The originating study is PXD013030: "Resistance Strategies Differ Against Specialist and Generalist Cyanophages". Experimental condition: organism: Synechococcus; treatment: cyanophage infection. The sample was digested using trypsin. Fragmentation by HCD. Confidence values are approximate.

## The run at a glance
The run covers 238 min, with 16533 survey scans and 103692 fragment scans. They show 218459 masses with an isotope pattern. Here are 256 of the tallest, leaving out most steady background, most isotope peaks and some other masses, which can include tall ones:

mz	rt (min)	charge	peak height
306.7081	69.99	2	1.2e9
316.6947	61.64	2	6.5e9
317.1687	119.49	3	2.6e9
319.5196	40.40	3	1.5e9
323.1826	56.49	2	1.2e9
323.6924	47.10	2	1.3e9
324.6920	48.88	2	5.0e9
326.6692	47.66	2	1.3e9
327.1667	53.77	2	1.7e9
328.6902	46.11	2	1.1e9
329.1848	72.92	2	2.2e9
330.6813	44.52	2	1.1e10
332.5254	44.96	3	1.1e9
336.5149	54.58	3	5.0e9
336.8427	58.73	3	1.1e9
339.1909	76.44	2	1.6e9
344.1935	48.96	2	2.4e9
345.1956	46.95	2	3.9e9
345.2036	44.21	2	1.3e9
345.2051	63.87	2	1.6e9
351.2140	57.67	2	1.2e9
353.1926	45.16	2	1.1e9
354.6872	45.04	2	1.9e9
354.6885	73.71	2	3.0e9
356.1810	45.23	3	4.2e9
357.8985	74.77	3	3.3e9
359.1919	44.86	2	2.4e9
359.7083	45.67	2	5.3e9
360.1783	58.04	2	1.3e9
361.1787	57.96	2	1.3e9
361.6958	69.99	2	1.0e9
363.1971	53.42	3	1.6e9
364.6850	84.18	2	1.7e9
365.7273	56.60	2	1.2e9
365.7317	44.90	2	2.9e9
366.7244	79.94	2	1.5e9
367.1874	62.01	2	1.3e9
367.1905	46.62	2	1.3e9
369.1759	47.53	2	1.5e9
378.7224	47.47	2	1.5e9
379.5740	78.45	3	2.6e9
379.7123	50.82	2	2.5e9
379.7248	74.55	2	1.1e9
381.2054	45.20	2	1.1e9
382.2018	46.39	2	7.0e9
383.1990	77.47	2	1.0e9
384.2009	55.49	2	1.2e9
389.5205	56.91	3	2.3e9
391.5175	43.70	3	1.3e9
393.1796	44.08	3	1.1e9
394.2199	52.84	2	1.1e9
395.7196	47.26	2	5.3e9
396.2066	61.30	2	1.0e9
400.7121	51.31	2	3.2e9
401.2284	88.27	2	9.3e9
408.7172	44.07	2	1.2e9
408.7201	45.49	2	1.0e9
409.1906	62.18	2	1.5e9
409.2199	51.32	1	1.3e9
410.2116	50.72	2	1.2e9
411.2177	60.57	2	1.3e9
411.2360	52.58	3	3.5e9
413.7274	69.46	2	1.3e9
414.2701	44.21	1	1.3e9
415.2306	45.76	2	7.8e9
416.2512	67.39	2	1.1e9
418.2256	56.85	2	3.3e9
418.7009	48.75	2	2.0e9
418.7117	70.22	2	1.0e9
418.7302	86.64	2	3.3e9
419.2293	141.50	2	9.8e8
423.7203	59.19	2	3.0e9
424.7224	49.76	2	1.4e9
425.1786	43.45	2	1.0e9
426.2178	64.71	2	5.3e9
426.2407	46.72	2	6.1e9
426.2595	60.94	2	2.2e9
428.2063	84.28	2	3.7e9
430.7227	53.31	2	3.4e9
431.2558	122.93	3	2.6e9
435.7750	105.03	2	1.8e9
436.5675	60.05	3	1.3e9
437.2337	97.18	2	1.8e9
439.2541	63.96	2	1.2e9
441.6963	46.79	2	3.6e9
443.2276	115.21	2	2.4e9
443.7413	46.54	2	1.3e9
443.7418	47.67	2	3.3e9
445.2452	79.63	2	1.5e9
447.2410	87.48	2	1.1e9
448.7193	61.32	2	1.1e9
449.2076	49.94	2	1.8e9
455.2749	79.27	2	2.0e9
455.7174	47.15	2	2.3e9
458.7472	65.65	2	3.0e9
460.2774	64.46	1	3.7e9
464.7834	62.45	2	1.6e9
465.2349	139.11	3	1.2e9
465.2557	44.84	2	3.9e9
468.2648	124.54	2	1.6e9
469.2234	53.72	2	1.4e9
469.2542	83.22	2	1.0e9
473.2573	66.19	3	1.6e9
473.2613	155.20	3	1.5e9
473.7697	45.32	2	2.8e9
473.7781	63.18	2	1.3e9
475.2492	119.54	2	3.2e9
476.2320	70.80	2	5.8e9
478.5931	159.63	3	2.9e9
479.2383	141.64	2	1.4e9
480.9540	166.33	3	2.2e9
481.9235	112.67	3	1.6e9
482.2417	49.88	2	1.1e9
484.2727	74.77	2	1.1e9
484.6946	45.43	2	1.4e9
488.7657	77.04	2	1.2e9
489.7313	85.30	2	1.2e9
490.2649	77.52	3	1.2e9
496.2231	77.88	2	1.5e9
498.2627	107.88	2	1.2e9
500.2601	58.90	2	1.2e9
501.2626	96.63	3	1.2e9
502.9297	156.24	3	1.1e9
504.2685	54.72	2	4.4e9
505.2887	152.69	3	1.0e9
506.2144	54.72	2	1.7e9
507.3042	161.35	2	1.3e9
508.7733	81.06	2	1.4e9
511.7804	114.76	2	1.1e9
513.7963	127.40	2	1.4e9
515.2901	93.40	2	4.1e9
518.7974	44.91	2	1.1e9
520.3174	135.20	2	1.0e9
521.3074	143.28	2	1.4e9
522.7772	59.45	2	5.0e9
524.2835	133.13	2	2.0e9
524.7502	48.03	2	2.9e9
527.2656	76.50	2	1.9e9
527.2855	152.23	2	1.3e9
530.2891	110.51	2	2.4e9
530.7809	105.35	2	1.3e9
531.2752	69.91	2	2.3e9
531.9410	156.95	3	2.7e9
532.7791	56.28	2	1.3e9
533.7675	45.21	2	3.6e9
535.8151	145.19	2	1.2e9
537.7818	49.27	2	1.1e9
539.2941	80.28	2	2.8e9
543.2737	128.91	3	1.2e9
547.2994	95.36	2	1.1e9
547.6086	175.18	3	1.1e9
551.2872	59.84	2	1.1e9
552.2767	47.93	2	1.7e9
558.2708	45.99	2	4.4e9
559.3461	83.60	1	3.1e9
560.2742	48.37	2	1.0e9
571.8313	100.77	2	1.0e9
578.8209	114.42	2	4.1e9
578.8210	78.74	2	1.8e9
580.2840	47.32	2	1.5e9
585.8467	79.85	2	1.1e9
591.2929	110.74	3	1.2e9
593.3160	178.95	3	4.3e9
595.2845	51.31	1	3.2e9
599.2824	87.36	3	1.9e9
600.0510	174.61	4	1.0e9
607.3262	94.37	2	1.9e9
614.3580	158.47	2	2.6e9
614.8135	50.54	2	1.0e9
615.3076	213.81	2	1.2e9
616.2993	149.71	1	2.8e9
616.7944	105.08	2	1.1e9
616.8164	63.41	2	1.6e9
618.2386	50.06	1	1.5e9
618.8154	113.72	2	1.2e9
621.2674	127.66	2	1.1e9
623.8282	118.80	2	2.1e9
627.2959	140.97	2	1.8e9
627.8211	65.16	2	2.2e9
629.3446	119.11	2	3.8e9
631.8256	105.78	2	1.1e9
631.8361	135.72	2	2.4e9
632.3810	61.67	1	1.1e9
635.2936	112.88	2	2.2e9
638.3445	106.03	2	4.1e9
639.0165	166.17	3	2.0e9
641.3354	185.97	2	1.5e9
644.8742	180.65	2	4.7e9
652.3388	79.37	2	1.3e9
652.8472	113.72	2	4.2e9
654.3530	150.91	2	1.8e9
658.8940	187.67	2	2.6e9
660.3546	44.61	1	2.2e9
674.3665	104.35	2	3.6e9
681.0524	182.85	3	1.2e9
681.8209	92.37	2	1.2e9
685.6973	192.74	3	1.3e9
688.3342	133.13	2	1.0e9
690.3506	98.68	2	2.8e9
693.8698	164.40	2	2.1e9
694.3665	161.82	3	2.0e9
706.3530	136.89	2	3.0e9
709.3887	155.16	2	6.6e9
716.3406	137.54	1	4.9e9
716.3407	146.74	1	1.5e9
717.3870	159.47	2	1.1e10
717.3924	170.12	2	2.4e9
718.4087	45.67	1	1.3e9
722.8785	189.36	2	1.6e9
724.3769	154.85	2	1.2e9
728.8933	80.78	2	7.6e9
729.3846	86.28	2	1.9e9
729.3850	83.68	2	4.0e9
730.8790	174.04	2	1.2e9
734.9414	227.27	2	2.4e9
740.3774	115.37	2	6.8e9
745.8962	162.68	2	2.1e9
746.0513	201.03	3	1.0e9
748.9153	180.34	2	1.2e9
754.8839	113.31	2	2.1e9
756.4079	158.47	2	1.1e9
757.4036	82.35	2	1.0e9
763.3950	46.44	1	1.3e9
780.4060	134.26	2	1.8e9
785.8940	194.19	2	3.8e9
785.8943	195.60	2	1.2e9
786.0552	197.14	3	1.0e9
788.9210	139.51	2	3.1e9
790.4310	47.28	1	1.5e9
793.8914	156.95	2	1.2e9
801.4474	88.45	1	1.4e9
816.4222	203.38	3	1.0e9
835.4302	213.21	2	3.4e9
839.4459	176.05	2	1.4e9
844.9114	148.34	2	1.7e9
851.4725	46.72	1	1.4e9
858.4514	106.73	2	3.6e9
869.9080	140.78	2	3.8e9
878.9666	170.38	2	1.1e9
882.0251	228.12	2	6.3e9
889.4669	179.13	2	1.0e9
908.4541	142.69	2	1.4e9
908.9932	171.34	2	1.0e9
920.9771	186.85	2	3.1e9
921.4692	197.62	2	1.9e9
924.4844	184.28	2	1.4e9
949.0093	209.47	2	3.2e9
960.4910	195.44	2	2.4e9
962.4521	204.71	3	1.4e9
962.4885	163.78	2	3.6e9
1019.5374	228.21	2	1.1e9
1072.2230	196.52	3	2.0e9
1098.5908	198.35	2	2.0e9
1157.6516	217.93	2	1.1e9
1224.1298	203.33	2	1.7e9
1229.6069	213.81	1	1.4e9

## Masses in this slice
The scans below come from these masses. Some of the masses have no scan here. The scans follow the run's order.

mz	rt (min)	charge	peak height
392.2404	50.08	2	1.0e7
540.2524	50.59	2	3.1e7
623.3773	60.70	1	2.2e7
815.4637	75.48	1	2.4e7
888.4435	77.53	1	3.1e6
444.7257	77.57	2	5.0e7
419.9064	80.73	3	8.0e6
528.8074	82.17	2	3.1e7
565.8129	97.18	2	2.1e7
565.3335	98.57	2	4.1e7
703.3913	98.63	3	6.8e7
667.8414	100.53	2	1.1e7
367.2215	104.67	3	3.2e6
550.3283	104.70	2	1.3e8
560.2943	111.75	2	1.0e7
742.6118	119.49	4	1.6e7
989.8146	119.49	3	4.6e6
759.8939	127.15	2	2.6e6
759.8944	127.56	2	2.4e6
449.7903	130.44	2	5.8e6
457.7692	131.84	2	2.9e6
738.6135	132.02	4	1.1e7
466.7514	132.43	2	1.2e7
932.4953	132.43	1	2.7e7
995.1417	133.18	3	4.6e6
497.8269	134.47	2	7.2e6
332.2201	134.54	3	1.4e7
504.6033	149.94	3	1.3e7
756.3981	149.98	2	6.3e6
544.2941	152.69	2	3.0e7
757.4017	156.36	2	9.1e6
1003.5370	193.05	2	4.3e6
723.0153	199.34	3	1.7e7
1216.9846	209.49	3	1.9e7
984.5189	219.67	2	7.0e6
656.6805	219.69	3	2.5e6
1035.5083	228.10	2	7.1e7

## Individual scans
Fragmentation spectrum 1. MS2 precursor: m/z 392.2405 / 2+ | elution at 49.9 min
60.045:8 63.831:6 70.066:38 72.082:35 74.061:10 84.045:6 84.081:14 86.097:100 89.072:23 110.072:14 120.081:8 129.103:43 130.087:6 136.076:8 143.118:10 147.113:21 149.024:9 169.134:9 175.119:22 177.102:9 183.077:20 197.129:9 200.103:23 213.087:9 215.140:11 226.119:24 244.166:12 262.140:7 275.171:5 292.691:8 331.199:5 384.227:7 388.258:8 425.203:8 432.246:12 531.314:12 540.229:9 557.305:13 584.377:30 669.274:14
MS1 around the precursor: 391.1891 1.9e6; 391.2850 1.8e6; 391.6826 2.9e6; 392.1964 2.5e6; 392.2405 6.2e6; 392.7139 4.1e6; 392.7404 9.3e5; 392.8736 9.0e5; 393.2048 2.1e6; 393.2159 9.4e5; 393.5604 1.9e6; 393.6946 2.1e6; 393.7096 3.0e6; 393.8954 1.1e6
Annotation: no ion series assigned
Best hit: no reliable match

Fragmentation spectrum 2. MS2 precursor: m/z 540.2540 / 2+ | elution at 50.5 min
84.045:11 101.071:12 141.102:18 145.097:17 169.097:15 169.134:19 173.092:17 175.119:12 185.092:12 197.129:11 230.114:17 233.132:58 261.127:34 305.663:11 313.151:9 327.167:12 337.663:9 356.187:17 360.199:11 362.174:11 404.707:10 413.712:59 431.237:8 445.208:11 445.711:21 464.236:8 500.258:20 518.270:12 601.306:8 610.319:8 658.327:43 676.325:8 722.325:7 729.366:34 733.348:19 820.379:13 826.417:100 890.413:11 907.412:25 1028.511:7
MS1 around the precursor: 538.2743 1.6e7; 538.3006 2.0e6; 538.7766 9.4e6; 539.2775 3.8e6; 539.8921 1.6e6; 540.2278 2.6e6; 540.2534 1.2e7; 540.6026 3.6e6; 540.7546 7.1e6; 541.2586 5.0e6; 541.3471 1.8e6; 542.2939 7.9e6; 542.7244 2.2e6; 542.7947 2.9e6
Annotation:
y(1) +R 175.119
y(6) 676.325
y(7) +G 733.348
y(8) +S 820.379
y(9) +S 907.412
b(2) +AT 173.092
y(9)-H2O++ 445.208
a(2) 145.097
Best hit: ATSSGSDALDR
Probability correct: 0.99
Alternative assignments: none found

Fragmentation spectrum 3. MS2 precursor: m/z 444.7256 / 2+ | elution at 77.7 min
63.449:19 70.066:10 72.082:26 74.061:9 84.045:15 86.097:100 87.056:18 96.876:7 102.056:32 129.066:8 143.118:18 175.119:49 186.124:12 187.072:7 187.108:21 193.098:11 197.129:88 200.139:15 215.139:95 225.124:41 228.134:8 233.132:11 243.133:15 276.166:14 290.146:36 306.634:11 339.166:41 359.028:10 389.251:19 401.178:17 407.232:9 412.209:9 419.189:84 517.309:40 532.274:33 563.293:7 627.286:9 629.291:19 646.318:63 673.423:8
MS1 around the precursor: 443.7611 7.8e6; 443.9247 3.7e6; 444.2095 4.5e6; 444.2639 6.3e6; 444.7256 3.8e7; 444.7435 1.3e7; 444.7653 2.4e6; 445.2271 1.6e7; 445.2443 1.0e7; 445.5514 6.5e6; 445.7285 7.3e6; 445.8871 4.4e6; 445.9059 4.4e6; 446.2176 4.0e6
Annotation:
y(1) +R 175.119
y(2) +D 290.146
y(3) +E 419.189
y(4) +I 532.274
y(5) +N 646.318
b(2) +EL 243.133
y(3)-H2O 401.178
y(5)-NH3 629.291
b(2)-H2O 225.124
b(3)-H2O 339.166
a(1) 102.056
a(2) 215.139
internal LN-CO 200.139
internal LN 228.134
imm E-H2O 84.045
imm L/I 86.097
imm N 87.056
Best hit: ELNIEDR
Probability correct: 0.99
Alternative assignments: none found

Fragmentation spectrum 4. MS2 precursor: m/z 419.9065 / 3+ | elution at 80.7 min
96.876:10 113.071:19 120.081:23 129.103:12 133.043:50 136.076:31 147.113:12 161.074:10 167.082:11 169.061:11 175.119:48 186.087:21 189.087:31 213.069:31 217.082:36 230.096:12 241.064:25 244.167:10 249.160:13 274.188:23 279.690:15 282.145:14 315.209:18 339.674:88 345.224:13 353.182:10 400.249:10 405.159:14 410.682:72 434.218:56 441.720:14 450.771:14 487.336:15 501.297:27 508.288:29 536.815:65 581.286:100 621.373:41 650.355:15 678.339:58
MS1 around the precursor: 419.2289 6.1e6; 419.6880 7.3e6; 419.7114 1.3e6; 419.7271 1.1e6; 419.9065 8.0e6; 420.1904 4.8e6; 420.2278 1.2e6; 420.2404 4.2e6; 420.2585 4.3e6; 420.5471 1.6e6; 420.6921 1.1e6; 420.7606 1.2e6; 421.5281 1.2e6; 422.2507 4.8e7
Annotation:
y(1) +R 175.119
y(7)++ 400.249
y(8)++ +T 450.771
y(9)++ +T 501.297
y(10)++ +A 536.815
b(2) +GQ 186.087
b(2)-NH3 169.061
Best hit: GQATTLGNALRR
Probability correct: 0.90
Alternative assignments: none found

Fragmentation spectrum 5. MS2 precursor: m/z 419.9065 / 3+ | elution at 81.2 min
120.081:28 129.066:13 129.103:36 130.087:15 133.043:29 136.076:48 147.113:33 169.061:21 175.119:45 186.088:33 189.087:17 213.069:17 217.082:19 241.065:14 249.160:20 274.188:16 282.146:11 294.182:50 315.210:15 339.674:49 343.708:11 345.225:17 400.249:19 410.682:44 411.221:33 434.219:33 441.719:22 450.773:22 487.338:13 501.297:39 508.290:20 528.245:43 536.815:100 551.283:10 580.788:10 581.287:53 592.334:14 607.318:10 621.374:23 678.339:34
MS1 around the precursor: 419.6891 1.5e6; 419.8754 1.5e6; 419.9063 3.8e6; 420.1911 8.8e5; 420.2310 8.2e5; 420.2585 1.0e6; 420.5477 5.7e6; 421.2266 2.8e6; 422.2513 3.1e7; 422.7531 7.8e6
Same precursor as scan 4 and at about the same time. The peaks in common include that scan's b(2), y(1), y(7)++, y(8)++, y(9)++ and y(10)++.
Annotation:
y(1) +R 175.119
y(6)++ 343.708
y(7)++ +L 400.249
y(8)++ +T 450.773
y(9)++ +T 501.297
y(10)++ +A 536.815
b(2) +GQ 186.088
y(11)-NH3++ 592.334
b(2)-NH3 169.061
Best hit: GQATTLGNALRR
Probability correct: 0.99
Alternative assignments: none found

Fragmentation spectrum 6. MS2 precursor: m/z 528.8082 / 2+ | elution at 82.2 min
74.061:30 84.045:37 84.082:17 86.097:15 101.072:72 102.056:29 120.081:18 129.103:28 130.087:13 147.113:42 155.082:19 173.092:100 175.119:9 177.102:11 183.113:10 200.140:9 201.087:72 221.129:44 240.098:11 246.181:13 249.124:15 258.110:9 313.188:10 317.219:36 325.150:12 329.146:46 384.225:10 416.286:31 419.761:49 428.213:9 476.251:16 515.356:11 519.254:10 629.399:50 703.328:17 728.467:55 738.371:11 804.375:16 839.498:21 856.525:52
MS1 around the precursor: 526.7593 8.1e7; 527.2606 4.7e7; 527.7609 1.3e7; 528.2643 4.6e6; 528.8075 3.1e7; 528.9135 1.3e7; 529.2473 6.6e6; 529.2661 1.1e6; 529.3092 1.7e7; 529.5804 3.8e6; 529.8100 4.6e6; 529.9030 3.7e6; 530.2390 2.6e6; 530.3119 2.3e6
Annotation:
y(1) +K 147.113
y(2) +V 246.181
y(3) +A 317.219
y(4) +V 416.286
y(5) +V 515.356
y(6) +N 629.399
y(7) +V 728.467
y(8) +Q 856.525
b(2) +AE 201.087
b(3) +Q 329.146
b(4) +V 428.213
y(1)-H2O 129.103
y(1)-NH3 130.087
y(8)-NH3 839.498
a(2) 173.092
internal EQ-H2O 240.098
internal EQ 258.110
internal VNV 313.188
internal NVVA 384.225
imm E-H2O 84.045
imm K-NH3 84.082
imm Q 101.072
imm E 102.056
Best hit: AEQVNVVAVK
Probability correct: 0.99
Alternative assignments: none found

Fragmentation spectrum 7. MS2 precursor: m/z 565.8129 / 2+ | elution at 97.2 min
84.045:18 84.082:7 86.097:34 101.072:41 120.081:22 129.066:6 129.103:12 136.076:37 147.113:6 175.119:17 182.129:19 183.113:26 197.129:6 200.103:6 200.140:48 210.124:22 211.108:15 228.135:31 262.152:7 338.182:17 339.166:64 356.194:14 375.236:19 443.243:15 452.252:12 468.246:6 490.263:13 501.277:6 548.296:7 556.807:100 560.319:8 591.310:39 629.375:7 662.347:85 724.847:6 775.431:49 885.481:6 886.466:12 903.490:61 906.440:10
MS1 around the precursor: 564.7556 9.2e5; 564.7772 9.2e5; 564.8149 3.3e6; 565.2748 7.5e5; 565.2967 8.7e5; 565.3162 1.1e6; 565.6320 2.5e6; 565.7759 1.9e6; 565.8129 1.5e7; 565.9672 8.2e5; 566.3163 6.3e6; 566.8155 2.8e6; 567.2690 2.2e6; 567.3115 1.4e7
Annotation:
y(1) +R 175.119
y(2) +S 262.152
y(3) +I 375.236
y(4) +D 490.263
y(5) +T 591.310
y(6) +A 662.347
y(7) +I 775.431
y(8) +Q 903.490
y(8)++ 452.252
b(2) +QV 228.135
b(3) +Q 356.194
y(8)-H2O 885.481
y(8)-NH3 886.466
y(8)-H2O++ 443.243
b(2)-H2O 210.124
b(2)-NH3 211.108
b(3)-H2O 338.182
b(3)-NH3 339.166
a(1) 101.072
a(2) 200.140
precursor-H2O++ 556.807
imm Q-NH3 84.045
imm L/I 86.097
Best hit: QVQIATDISR
Probability correct: 0.99
Alternative assignments: none found

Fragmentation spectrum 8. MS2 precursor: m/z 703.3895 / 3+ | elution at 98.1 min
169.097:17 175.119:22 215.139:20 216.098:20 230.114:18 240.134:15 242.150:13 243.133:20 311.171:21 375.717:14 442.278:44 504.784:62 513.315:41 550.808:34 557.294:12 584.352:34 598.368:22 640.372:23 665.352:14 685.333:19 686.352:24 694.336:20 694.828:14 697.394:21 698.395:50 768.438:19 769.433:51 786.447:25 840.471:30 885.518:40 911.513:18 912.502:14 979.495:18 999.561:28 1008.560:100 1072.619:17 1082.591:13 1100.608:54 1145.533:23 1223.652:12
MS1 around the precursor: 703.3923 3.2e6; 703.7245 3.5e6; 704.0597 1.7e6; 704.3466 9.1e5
Annotation:
y(1) +R 175.119
y(4) +PVA 442.278
y(5) +A 513.315
y(6) +A 584.352
y(7) +N 698.395
y(8) +A 769.433
y(9) +A 840.471
y(10) +A 911.513
y(11) +P 1008.560
y(11)++ 504.784
y(13) +NT 1223.652
b(6) 598.368
b(8) +TS 786.447
b(9) +V 885.518
b(10) +N 999.561
b(11) +T 1100.608
b(11)++ 550.808
b(8)-H2O 768.438
b(11)-H2O 1082.591
a(11) 1072.619
precursor-H2O+++ 697.394
internal PA 169.097
internal NT 216.098
internal GTA 230.114
internal PAA 240.134
internal PAAA 311.171
Best hit: LRGTAVTSVNTPAAANAAPVAR
Probability correct: 0.99
Alternative assignments: none found

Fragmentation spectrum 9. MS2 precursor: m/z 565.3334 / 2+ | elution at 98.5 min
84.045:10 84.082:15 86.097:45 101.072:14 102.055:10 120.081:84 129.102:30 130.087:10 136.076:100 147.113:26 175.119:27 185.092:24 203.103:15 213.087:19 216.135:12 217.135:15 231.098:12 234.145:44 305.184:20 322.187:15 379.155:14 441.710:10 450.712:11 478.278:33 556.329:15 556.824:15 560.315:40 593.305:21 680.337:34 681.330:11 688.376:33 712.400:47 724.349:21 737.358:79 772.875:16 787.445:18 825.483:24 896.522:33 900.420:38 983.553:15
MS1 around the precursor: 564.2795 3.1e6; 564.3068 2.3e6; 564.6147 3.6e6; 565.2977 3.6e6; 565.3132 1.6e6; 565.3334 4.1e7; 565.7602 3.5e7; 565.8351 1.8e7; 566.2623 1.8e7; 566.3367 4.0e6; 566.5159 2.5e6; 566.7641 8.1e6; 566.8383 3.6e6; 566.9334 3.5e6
Annotation:
y(1) +K 147.113
y(2) +S 234.145
y(3) +A 305.184
b(6) 712.400
b(7) +I 825.483
b(8) +A 896.522
b(9) +S 983.553
y(1)-H2O 129.102
y(1)-NH3 130.087
y(2)-H2O 216.135
y(6)-NH3++ 322.187
y(9)-H2O++ 478.278
precursor-H2O++ 556.329
precursor-NH3++ 556.824
imm E-H2O 84.045
imm K-NH3 84.082
imm L/I 86.097
imm E 102.055
Best hit: RIEALEIASK
Probability correct: 0.90
Alternative assignments: none found
Probably co-isolated: ETYGSDGVFR, 2+, precursor 565.76. Ions: y(1) 175.119, b(2) 231.098, y(5) 593.305, y(6) 680.337, y(7) 737.358, y(8) 900.420

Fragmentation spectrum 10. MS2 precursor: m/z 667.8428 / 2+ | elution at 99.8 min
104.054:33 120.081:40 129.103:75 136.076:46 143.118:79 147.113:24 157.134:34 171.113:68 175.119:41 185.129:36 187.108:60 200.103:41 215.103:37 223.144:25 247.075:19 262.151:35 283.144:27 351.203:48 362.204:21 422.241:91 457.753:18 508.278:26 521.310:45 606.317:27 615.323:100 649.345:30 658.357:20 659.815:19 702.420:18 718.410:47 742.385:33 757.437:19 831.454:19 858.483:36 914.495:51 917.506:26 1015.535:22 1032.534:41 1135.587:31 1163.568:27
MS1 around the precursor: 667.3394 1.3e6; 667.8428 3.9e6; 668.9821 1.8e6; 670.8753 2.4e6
Annotation:
y(1) +K 147.113
y(3) +TN 362.204
y(7) 718.410
y(9) +AQ 917.506
y(10) +D 1032.534
y(11) +M 1163.568
b(2) +AV 171.113
y(1)-H2O 129.103
a(2) 143.118
imm M 104.054
Best hit: AVMDAQGSVLTNK picked at isotope +1
Probability correct: 0.85
Alternative assignments: other (0.15)

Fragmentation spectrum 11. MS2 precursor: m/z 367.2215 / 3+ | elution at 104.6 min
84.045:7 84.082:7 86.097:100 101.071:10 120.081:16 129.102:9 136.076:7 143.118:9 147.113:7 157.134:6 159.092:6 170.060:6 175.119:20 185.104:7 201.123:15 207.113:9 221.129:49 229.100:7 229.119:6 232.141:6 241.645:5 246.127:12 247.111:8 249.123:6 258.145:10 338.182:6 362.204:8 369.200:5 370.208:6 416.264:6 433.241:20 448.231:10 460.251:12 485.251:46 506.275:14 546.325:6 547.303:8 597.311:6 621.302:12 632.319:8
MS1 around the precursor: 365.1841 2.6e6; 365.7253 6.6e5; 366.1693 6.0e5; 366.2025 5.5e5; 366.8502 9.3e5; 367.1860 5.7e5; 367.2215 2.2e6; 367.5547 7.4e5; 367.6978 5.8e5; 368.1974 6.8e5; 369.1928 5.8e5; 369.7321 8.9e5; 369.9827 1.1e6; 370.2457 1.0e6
Annotation:
y(1) +K 147.113
y(3) +SQ 362.204
y(4) +A 433.241
y(5) +I 546.325
b(4) 370.208
y(1)-H2O 129.102
y(2)-NH3 258.145
a(1) 101.071
imm Q-NH3 84.045
imm K-NH3 84.082
imm L/I 86.097
Best hit: QAVALAIASQK
Probability correct: 0.99
Alternative assignments: none found

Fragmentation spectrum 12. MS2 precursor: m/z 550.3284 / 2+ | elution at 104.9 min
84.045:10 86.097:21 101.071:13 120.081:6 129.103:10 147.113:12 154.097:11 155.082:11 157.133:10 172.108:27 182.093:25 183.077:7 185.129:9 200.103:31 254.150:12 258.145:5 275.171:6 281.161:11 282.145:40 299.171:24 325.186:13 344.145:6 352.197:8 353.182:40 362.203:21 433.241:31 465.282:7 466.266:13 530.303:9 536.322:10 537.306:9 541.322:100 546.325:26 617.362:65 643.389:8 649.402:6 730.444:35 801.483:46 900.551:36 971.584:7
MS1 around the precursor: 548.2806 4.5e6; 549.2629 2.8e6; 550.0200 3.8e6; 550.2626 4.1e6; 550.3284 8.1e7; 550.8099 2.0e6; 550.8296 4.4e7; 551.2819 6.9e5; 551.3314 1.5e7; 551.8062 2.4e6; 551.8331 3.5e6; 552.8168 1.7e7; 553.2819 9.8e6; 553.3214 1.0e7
Same neutral mass as scan 11, in a different charge state and at about the same time. Shared peaks include scan 11's y(1), y(3), y(4) and y(5).
Annotation:
y(1) +K 147.113
y(2) +Q 275.171
y(3) +S 362.203
y(4) +A 433.241
y(5) +I 546.325
y(6) +A 617.362
y(7) +L 730.444
y(8) +A 801.483
y(9) +V 900.551
y(10) +A 971.584
b(2) +QA 200.103
b(3) +V 299.171
y(1)-H2O 129.103
y(2)-NH3 258.145
b(2)-H2O 182.093
b(2)-NH3 183.077
b(3)-H2O 281.161
b(3)-NH3 282.145
b(4)-H2O 352.197
b(4)-NH3 353.182
b(5)-H2O 465.282
b(5)-NH3 466.266
b(6)-H2O 536.322
b(6)-NH3 537.306
b(7)-H2O 649.402
a(1) 101.071
a(2) 172.108
precursor-H2O++ 541.322
internal AL-CO 157.133
internal AL 185.129
imm Q-NH3 84.045
imm L/I 86.097
Best hit: QAVALAIASQK
Probability correct: 0.99
Alternative assignments: none found

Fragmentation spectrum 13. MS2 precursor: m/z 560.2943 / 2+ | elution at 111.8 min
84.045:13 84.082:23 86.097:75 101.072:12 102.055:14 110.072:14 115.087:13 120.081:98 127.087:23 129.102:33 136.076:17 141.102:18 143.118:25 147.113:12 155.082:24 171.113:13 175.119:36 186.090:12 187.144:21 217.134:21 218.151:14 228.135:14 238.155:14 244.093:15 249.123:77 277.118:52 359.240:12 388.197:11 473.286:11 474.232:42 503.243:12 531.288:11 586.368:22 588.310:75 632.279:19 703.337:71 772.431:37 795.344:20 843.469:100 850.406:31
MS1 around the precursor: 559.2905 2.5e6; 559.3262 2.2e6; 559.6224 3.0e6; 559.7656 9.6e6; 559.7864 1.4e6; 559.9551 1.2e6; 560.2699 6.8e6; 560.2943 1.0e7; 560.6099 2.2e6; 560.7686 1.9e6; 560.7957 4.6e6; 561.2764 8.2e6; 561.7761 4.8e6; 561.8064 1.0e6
Annotation:
y(1) +R 175.119
y(4) +QVA 473.286
y(5) +L 586.368
y(7) +GE 772.431
y(8) +A 843.469
b(2) +FE 277.118
a(2) 249.123
internal VA-CO 143.118
internal VA 171.113
internal QV 228.135
imm E-H2O 84.045
imm L/I 86.097
imm Q 101.072
imm E 102.055
imm F 120.081
Best hit: FEAGELQVAR
Probability correct: 0.99
Alternative assignments: none found

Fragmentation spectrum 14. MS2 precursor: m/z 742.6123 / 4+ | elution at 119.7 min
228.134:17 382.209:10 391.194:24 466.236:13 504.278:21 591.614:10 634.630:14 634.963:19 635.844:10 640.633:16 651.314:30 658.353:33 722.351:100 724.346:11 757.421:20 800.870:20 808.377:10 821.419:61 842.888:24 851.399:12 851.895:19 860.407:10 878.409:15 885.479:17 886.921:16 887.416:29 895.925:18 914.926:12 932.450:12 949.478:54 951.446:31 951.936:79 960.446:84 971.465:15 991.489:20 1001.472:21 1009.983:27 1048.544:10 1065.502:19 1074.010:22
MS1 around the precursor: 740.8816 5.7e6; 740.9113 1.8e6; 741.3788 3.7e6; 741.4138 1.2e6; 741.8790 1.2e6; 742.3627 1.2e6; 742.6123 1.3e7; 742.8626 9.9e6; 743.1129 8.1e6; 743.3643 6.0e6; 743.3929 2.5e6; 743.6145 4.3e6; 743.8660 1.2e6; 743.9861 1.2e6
Annotation:
y(3) +SER 391.194
y(4) +L 504.278
y(5) +M(ox) 651.314
y(6) +A 722.351
y(7) +V 821.419
y(8) +Q 949.478
y(9) +V 1048.544
b(16)++ 860.407
b(17)++ +A 895.925
b(18)++ +E 960.446
b(18)+++ 640.633
b(19)++ +V 1009.983
b(20)++ +Q 1074.010
y(6)-CH4SO 658.353
y(7)-CH4SO 757.421
y(8)-CH4SO 885.479
y(8)-NH3 932.450
y(8)-H2O++ 466.236
b(15)-NH3++ 808.377
b(16)-H2O++ 851.399
b(16)-NH3++ 851.895
b(17)-H2O++ 886.921
b(17)-NH3++ 887.416
b(18)-H2O++ 951.446
b(18)-NH3++ 951.936
b(19)-NH3++ 1001.472
b(20)-NH3++ 1065.502
internal IN 228.134
Best hit: QQLINTHQTHGTDTGSAEVQVAM(ox)LSER
Probability correct: 0.90
Alternative assignments: none found

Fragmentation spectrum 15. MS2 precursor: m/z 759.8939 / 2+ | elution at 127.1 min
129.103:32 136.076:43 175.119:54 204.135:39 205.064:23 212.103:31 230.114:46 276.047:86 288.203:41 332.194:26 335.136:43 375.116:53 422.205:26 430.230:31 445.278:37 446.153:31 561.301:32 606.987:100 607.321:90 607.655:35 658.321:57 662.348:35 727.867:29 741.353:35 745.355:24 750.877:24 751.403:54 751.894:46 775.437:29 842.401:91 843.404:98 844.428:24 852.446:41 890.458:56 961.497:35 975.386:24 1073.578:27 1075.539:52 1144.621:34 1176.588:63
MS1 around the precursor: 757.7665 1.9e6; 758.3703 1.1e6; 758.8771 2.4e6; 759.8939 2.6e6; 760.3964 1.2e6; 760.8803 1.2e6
Annotation:
y(1) +R 175.119
y(2) +L 288.203
y(5) +GTD 561.301
y(6) +T 662.348
y(7) +L 775.437
y(8) +D 890.458
y(9) +A 961.497
y(10) +N 1075.539
y(11) +T 1176.588
b(3) +GAT 230.114
b(3)-H2O 212.103
internal TLTN 430.230
Best hit: GATLTNADLTGTDLR
Probability correct: 0.99
Alternative assignments: none found

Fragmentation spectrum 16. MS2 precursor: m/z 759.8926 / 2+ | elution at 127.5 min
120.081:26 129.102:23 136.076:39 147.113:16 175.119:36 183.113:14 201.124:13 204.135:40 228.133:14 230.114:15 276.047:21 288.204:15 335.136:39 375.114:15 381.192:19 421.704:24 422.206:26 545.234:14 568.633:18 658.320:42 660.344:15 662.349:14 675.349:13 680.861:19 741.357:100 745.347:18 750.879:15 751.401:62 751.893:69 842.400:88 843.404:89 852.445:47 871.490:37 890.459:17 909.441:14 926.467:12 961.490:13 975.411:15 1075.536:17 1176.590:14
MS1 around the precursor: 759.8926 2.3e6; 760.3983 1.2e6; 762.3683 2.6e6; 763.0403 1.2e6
Same precursor as scan 15 and at about the same time. Shared peaks include scan 15's b(3), y(1), y(2), y(6), y(8), y(9), y(10) and y(11).
Annotation:
y(1) +R 175.119
y(2) +L 288.204
y(6) 662.349
y(8) +DL 890.459
y(9) +A 961.490
y(10) +N 1075.536
y(11) +T 1176.590
b(3) +GAT 230.114
precursor-H2O++ 750.879
Best hit: GATLTNADLTGTDLR
Probability correct: 0.90
Alternative assignments: none found

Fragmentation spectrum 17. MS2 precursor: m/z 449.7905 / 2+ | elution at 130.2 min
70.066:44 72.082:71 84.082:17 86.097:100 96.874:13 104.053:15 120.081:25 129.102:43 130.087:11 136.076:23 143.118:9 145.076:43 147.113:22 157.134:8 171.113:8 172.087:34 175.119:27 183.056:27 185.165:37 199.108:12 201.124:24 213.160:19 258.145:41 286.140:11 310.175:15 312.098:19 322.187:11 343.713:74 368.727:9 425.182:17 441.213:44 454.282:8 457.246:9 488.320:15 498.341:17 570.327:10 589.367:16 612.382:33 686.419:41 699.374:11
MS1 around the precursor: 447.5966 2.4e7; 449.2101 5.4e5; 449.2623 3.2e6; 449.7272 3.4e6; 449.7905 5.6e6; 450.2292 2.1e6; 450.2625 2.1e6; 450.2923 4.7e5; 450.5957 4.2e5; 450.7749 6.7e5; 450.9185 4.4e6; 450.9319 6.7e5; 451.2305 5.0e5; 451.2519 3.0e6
Annotation:
y(1) +R 175.119
y(4) +ILS 488.320
y(5) +T 589.367
y(6) +P 686.419
y(6)++ 343.713
b(2) +VL 213.160
a(2) 185.165
internal PT-CO 171.113
internal PT 199.108
internal LS 201.124
imm P 70.066
imm V 72.082
imm L/I 86.097
Best hit: VLPTILSR
Probability correct: 0.95
Alternative assignments: none found

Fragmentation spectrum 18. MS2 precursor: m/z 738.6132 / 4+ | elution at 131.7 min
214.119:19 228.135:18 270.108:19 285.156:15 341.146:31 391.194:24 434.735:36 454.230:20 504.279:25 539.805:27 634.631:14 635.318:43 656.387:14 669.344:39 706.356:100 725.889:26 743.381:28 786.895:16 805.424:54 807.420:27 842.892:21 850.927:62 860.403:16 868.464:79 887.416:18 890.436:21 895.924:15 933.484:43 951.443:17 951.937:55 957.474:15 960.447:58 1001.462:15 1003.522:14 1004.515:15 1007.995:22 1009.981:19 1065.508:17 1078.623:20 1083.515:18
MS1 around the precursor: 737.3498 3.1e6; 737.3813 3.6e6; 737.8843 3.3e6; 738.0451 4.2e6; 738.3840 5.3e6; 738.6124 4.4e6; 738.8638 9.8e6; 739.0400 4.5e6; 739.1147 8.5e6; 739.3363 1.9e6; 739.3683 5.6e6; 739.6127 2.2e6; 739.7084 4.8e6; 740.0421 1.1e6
Relative to scan 14, this peptide measures about 16.00 Da lighter. Recurring here: scan 14's b(16)++, b(17)++, b(18)++, b(19)++, y(3) and y(4). Shifted by that mass: scan 14's y(5) to 635.318, y(6) to 706.356, y(7) to 805.424, y(8) to 933.484.
Annotation:
y(3) +SER 391.194
y(4) +L 504.279
y(5) +M 635.318
y(6) +A 706.356
y(7) +V 805.424
y(8) +Q 933.484
b(16)++ 860.403
b(17)++ +A 895.924
b(18)++ +E 960.447
b(19)++ +V 1009.981
b(17)-NH3++ 887.416
b(18)-H2O++ 951.443
b(18)-NH3++ 951.937
b(19)-NH3++ 1001.462
internal IN 228.135
Best hit: QQLINTHQTHGTDTGSAEVQVAMLSER
Probability correct: 0.90
Alternative assignments: none found

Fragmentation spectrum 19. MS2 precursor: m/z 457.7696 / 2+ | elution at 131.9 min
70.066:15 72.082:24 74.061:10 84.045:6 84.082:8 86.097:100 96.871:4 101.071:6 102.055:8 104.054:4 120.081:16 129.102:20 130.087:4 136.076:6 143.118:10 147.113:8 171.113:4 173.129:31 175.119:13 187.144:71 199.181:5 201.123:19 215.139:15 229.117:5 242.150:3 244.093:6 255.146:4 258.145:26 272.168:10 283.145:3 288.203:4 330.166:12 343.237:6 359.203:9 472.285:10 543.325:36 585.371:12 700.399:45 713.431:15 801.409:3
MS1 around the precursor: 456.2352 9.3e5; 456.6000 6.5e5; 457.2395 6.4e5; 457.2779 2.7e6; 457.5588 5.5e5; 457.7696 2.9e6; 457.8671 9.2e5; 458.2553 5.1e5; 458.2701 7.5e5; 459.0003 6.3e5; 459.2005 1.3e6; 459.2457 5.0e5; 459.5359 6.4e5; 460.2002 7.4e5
Annotation:
y(1) +R 175.119
y(2) +P 272.168
y(3) +S 359.203
y(4) +L 472.285
y(5) +L 585.371
y(6) +D 700.399
b(2) +TL 215.139
b(3) +D 330.166
y(2)-NH3 255.146
a(1) 74.061
a(2) 187.144
internal LS-CO 173.129
internal LS 201.123
internal LD 229.117
imm P 70.066
imm L/I 86.097
Best hit: TLDLLSPR
Probability correct: 0.99
Alternative assignments: none found

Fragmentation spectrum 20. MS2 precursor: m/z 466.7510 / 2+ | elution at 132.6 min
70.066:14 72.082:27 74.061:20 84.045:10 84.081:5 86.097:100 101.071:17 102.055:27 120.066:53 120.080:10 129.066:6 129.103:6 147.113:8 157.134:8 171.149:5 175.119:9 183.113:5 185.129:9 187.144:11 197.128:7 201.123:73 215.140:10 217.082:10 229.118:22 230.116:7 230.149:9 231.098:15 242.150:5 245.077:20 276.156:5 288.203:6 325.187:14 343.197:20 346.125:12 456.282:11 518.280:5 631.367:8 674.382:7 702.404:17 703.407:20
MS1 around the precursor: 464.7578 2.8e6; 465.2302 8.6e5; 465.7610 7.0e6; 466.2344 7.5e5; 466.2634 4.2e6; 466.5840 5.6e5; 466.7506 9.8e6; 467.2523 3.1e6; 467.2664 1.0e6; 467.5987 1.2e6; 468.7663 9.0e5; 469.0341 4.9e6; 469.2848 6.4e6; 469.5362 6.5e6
Annotation:
y(1) +T 120.066
b(2) +LT 215.140
b(3) +Q 343.197
b(4) +L 456.282
y(1)-H2O 102.055
y(2)-H2O 231.098
y(3)-H2O 346.125
b(2)-H2O 197.128
b(3)-H2O 325.187
a(2) 187.144
internal LD-CO 201.123
internal DE-CO 217.082
internal LD 229.118
internal TQ 230.116
internal QL 242.150
internal DE 245.077
imm T 74.061
imm E-H2O 84.045
imm L/I 86.097
imm Q 101.071
Best hit: LTQLLDET
Probability correct: 0.98
Alternative assignments: none found

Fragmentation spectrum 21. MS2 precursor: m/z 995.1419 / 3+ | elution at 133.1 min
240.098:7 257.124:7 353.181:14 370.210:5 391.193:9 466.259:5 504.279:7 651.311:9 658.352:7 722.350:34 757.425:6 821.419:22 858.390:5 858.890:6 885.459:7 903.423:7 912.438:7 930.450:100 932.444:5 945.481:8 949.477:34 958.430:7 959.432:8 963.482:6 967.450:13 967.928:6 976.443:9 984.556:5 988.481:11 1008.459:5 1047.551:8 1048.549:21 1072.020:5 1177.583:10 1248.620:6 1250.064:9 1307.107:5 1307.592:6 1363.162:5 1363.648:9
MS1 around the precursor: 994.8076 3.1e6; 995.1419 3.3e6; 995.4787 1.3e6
Annotation:
y(3) +SER 391.193
y(4) +L 504.279
y(5) +M(ox) 651.311
y(6) +A 722.350
y(7) +V 821.419
y(8) +Q 949.477
y(9) +V 1048.549
y(10) +E 1177.583
y(11) +A 1248.620
y(24)++ 1307.592
b(2) +QQ 257.124
b(3) +L 370.210
b(8) 963.482
y(6)-CH4SO 658.352
y(7)-CH4SO 757.425
y(8)-NH3 932.444
b(2)-NH3 240.098
b(3)-NH3 353.181
b(4)-NH3 466.259
b(8)-H2O 945.481
b(18)-H2O++ 959.432
Best hit: QQLINTHQTH(ox)GTDTGSAEVQVAM(ox)LSER
Probability correct: 0.20
Alternative assignments: QQLINTH(ox)QTHGTDTGSAEVQVAM(ox)LSER (0.15); other (0.65)

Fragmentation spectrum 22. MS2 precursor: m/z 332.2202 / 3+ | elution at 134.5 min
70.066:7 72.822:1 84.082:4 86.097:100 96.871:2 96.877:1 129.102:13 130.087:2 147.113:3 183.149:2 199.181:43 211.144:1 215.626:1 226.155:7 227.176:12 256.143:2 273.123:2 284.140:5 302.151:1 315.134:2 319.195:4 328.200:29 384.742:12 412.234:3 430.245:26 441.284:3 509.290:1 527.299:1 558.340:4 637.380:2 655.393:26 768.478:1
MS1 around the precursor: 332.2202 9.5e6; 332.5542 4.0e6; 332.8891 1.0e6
Annotation:
y(1) +K 147.113
y(3) +PW 430.245
y(3)++ 215.626
y(4) +K 558.340
y(5) +P 655.393
y(5)++ 328.200
y(6) +L 768.478
y(6)++ 384.742
y(7)++ +L 441.284
b(2) +LL 227.176
y(1)-H2O 129.102
y(1)-NH3 130.087
y(3)-H2O 412.234
a(2) 199.181
internal LP-CO 183.149
internal LP 211.144
internal PK 226.155
internal PW-CO 256.143
internal PW 284.140
internal PKPW 509.290
imm P 70.066
imm K-NH3 84.082
imm L/I 86.097
Best hit: LLLPKPWK
Probability correct: 0.99
Alternative assignments: none found

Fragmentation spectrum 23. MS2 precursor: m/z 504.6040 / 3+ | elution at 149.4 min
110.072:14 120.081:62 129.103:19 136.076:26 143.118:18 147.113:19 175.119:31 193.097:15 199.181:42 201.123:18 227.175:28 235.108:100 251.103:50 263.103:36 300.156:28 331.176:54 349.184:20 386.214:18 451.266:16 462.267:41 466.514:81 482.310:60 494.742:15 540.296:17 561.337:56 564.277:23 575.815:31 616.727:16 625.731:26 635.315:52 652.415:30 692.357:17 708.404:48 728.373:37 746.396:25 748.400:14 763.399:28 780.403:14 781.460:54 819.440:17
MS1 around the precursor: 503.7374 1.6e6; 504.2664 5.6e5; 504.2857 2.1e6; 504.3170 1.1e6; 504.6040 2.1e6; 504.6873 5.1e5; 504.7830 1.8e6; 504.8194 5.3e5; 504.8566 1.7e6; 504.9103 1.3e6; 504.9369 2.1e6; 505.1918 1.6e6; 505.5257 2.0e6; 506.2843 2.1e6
Annotation:
y(1) +R 175.119
y(3) +LY 451.266
y(9)++ 540.296
y(10)++ +A 575.815
b(2) +DF 263.103
y(5)-H2O 635.315
a(2) 235.108
imm F 120.081
imm Y 136.076
Best hit: DFVAGLAK(cam)SDLYR
Probability correct: 0.30
Alternative assignments: other (0.70)

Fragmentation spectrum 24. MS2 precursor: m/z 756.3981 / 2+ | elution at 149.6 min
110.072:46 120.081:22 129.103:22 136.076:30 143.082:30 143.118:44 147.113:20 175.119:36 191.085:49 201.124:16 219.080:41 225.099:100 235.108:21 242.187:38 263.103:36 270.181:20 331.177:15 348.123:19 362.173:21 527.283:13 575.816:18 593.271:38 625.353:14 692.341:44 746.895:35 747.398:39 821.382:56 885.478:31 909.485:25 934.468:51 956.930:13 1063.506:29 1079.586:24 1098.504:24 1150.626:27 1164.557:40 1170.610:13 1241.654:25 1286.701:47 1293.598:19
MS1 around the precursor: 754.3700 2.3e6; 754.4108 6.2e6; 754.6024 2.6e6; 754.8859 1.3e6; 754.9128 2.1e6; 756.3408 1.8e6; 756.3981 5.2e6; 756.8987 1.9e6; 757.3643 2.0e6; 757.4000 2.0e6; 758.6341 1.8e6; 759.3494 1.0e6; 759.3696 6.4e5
Annotation:
y(1) +R 175.119
y(7) 909.485
y(9) +GL 1079.586
y(10) +A 1150.626
y(10)++ 575.816
y(11)++ +V 625.353
b(2) +DF 263.103
b(3) +V 362.173
a(2) 235.108
precursor-H2O++ 747.398
imm F 120.081
imm Y 136.076
Best hit: DFVAGLAK(cam)SDLYR
Probability correct: 0.30
Alternative assignments: DFVAGLAKSD(cam)LYR (0.10); other (0.60)

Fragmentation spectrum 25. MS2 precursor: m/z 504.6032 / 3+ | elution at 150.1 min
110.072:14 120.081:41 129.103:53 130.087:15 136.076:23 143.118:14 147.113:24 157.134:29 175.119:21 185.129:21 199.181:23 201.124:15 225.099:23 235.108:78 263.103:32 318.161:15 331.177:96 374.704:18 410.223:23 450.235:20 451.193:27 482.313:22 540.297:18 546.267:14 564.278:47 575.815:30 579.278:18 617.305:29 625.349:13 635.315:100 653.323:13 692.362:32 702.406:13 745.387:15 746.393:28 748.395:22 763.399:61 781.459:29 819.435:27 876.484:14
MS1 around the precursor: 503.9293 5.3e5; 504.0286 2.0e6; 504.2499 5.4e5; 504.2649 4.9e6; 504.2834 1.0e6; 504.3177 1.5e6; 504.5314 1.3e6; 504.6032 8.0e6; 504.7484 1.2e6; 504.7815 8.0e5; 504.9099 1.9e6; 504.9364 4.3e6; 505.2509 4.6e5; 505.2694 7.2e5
Annotation:
y(1) +R 175.119
y(5) 653.323
y(9)++ 540.297
y(10)++ +A 575.815
y(11)++ +V 625.349
b(2) +DF 263.103
y(5)-H2O 635.315
y(5)-H2O++ 318.161
a(2) 235.108
imm F 120.081
imm Y 136.076
Best hit: DFVAGLAK(cam)SDLYR
Probability correct: 0.35
Alternative assignments: other (0.65)

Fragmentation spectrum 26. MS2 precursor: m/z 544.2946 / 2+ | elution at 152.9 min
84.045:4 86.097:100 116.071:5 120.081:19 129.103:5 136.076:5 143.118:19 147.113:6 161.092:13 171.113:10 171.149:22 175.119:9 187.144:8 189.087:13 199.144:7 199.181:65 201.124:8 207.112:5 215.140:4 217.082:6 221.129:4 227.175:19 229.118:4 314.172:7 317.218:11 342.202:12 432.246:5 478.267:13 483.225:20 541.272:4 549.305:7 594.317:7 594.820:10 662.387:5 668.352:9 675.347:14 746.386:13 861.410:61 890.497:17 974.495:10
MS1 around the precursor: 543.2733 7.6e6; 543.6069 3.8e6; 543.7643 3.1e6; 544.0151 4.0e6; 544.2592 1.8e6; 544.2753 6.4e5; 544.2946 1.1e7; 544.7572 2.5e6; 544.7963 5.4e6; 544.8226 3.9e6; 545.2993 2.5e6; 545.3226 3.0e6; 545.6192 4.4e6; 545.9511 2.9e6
Annotation:
y(1) +K 147.113
y(3) +GL 317.218
y(4) +D 432.246
y(6) +GW 675.347
y(7) +A 746.386
y(8) +D 861.410
y(9) +L 974.495
b(2) +LL 227.175
b(3) +D 342.202
y(1)-H2O 129.103
a(2) 199.181
internal GL-CO 143.118
internal GL 171.113
internal LD-CO 201.124
internal LD 229.118
imm L/I 86.097
Best hit: LLDAGWDGLK
Probability correct: 0.99
Alternative assignments: none found

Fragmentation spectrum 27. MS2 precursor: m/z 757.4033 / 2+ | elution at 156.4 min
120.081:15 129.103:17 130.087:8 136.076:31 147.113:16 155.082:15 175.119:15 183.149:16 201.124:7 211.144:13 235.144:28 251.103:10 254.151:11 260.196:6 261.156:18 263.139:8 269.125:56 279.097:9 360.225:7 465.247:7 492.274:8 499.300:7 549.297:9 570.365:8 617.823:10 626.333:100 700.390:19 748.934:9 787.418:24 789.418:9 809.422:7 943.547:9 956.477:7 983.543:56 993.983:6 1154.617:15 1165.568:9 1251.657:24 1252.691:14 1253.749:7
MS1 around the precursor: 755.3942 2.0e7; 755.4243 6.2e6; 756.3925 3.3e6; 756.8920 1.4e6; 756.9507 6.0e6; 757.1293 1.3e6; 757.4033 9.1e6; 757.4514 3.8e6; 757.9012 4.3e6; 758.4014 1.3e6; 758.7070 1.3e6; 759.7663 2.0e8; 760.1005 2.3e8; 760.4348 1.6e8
Annotation:
y(1) +K 147.113
y(2) +L 260.196
y(6) 700.390
y(7) +S 787.418
y(9) +PV 983.543
y(9)++ 492.274
y(10)++ +N 549.297
y(11) +G 1154.617
y(12) +P 1251.657
y(12)++ 626.333
b(2) +YV 263.139
y(1)-H2O 129.103
y(1)-NH3 130.087
y(12)-NH3++ 617.823
a(2) 235.144
internal PG 155.082
internal VPG 254.151
internal PGN 269.125
internal PGNPV 465.247
imm Y 136.076
Best hit: YVPGNPVSPDDLLK
Probability correct: 0.99
Alternative assignments: none found

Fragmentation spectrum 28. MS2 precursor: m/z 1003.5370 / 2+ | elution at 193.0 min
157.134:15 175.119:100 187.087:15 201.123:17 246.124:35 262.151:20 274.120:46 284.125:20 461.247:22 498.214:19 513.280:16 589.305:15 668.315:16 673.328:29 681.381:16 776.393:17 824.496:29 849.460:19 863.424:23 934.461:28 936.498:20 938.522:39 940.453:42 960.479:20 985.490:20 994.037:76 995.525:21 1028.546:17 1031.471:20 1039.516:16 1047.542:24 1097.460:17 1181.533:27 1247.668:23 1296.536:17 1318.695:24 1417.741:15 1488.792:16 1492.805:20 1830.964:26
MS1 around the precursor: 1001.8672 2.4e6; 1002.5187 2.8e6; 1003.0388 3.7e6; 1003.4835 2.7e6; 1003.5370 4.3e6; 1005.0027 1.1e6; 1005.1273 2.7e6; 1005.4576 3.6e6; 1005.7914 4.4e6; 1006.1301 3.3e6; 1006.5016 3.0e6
Annotation:
y(1) +R 175.119
y(7) 776.393
y(8) +S 863.424
y(9) +A 934.461
y(10) +L 1047.542
y(12) +SL 1247.668
y(13) +A 1318.695
y(14) +V 1417.741
y(15) +A 1488.792
b(6) 589.305
Best hit: VAM(ox)SLAVASLLASGDSTLQR
Probability correct: 0.90
Alternative assignments: none found

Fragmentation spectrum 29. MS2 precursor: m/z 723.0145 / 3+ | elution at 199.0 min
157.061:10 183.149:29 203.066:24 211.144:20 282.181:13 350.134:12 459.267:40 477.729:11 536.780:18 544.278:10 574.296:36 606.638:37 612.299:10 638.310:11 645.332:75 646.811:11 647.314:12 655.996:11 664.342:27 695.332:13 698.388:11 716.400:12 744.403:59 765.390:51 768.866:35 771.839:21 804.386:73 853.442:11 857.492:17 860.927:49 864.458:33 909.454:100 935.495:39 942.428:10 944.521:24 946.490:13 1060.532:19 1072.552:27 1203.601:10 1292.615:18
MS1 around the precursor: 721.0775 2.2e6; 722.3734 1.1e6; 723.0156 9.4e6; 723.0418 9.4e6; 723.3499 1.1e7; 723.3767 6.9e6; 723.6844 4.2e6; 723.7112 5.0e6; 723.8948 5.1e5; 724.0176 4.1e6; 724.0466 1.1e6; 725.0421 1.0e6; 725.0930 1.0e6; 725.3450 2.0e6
Annotation:
y(6) 664.342
y(7) +T 765.390
y(8) +V 864.458
y(9) +A 935.495
y(10) +H 1072.552
y(10)++ 536.780
y(11) +M 1203.601
y(13)++ +DA 695.332
y(14)++ +F 768.866
y(15)++ +A 804.386
y(16)++ +L 860.927
y(17)++ +P 909.454
y(17)+++ 606.638
b(2) +SD 203.066
b(3) +F 350.134
y(6)-NH3 647.314
internal PL-CO 183.149
internal PL 211.144
internal PLA 282.181
internal PLAFD 544.278
Best hit: SDFPLAFDAMHAVTGPYATR
Probability correct: 0.99
Alternative assignments: none found

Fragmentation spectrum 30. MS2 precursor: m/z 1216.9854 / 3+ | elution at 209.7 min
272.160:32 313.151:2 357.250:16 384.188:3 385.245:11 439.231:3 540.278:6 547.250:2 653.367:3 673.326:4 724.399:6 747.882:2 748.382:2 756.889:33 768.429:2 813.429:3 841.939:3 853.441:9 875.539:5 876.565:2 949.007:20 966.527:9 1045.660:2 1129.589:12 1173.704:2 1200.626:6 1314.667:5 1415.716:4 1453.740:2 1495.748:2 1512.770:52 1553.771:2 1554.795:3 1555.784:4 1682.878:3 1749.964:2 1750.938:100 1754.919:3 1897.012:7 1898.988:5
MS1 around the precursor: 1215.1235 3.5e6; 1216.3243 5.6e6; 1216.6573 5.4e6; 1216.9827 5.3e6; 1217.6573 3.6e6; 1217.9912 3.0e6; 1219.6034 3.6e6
Annotation: no ion series assigned
Best hit: unknown

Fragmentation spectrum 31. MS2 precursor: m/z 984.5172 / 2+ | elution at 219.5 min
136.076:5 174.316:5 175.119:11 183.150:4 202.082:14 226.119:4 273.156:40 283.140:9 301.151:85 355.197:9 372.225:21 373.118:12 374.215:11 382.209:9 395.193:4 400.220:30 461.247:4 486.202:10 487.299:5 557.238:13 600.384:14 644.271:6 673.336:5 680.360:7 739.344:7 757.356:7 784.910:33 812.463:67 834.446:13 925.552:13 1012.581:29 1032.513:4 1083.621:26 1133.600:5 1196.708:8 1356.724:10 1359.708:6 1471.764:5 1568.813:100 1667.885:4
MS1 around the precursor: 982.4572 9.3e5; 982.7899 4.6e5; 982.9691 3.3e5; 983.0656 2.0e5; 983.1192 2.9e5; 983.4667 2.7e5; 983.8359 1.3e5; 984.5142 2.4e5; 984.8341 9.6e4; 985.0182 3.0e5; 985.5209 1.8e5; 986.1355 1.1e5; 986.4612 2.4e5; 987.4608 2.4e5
Annotation:
y(1) +R 175.119
y(3) +AQ 374.215
y(4) +L 487.299
y(5) +L 600.384
y(7) +PD 812.463
y(8) +L 925.552
y(9) +S 1012.581
y(10) +A 1083.621
y(11) +L 1196.708
y(12) +C(cam) 1356.724
y(13) +D 1471.764
y(14) +P 1568.813
y(14)++ 784.910
y(15) +V 1667.885
y(15)++ 834.446
b(3) +SGG 202.082
b(4) +V 301.151
b(5) +V 400.220
b(4)-H2O 283.140
b(5)-H2O 382.209
a(4) 273.156
a(5) 372.225
internal PDC(cam) 373.118
internal PDC(cam)L 486.202
internal PDC(cam)LA 557.238
internal PDC(cam)LAS 644.271
Best hit: SGGVVPDC(cam)LASLPDLLAQR
Probability correct: 0.99
Alternative assignments: none found

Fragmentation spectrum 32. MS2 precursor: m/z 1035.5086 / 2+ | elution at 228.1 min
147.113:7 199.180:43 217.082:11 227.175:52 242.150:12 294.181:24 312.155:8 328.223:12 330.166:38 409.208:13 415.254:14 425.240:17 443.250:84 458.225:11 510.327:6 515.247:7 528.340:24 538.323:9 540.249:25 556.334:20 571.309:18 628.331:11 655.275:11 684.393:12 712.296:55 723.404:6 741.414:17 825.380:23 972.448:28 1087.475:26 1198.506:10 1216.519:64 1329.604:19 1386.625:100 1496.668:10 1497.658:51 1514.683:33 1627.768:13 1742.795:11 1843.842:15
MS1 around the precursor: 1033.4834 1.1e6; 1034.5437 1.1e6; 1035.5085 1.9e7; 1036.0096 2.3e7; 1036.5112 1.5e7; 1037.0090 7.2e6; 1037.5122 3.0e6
Annotation:
y(1) +K 147.113
y(2) +F 294.181
y(3) +D 409.208
y(4) +M 540.249
y(5) +D 655.275
y(6) +G 712.296
y(7) +L 825.380
y(8) +F 972.448
y(9) +D 1087.475
y(10) +E 1216.519
y(11) +I 1329.604
y(12) +G 1386.625
y(13) +Q 1514.683
y(14) +I 1627.768
y(15) +D 1742.795
y(16) +T 1843.842
b(2) +IL 227.175
b(3) +T 328.223
b(4) +D 443.250
b(5) +I 556.334
b(6) +Q 684.393
b(7) +G 741.414
y(10)-H2O 1198.506
y(13)-H2O 1496.668
y(13)-NH3 1497.658
b(4)-H2O 425.240
b(5)-H2O 538.323
b(7)-H2O 723.404
a(2) 199.180
a(4) 415.254
a(5) 528.340
internal TD 217.082
internal IQ 242.150
internal LTD-H2O 312.155
internal LTD 330.166
internal TDIQ 458.225
Best hit: ILTDIQGIEDFLGDMDFK
Probability correct: 0.99
Alternative assignments: none found

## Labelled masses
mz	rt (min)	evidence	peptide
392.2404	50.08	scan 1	unknown
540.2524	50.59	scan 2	ATSSGSDALDR
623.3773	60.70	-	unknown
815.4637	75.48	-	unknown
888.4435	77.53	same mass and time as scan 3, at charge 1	ELNIEDR
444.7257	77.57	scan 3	ELNIEDR
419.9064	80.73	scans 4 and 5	GQATTLGNALRR
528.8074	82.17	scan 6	AEQVNVVAVK
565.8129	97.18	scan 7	QVQIATDISR
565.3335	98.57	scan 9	RIEALEIASK
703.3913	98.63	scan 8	LRGTAVTSVNTPAAANAAPVAR
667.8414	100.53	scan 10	AVMDAQGSVLTNK picked at isotope +1
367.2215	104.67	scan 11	QAVALAIASQK
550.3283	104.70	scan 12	QAVALAIASQK
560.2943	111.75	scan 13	FEAGELQVAR
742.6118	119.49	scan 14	QQLINTHQTHGTDTGSAEVQVAM(ox)LSER
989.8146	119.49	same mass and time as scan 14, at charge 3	QQLINTHQTHGTDTGSAEVQVAM(ox)LSER
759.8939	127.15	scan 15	GATLTNADLTGTDLR
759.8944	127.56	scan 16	GATLTNADLTGTDLR
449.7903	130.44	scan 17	VLPTILSR
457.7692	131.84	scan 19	TLDLLSPR
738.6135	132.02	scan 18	QQLINTHQTHGTDTGSAEVQVAMLSER
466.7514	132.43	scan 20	LTQLLDET
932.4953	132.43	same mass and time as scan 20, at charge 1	LTQLLDET
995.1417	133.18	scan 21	QQLINTHQTH(ox)GTDTGSAEVQVAM(ox)LSER (only a guess)
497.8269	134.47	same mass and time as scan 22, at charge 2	LLLPKPWK
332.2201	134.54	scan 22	LLLPKPWK
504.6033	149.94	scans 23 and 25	DFVAGLAK(cam)SDLYR (only a guess)
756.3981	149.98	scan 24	DFVAGLAK(cam)SDLYR (only a guess)
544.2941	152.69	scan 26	LLDAGWDGLK
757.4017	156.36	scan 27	YVPGNPVSPDDLLK
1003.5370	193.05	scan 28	VAM(ox)SLAVASLLASGDSTLQR
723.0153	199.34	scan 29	SDFPLAFDAMHAVTGPYATR
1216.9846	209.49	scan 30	unknown
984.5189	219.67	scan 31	SGGVVPDC(cam)LASLPDLLAQR
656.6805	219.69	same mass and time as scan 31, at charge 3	SGGVVPDC(cam)LASLPDLLAQR
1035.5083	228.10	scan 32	ILTDIQGIEDFLGDMDFK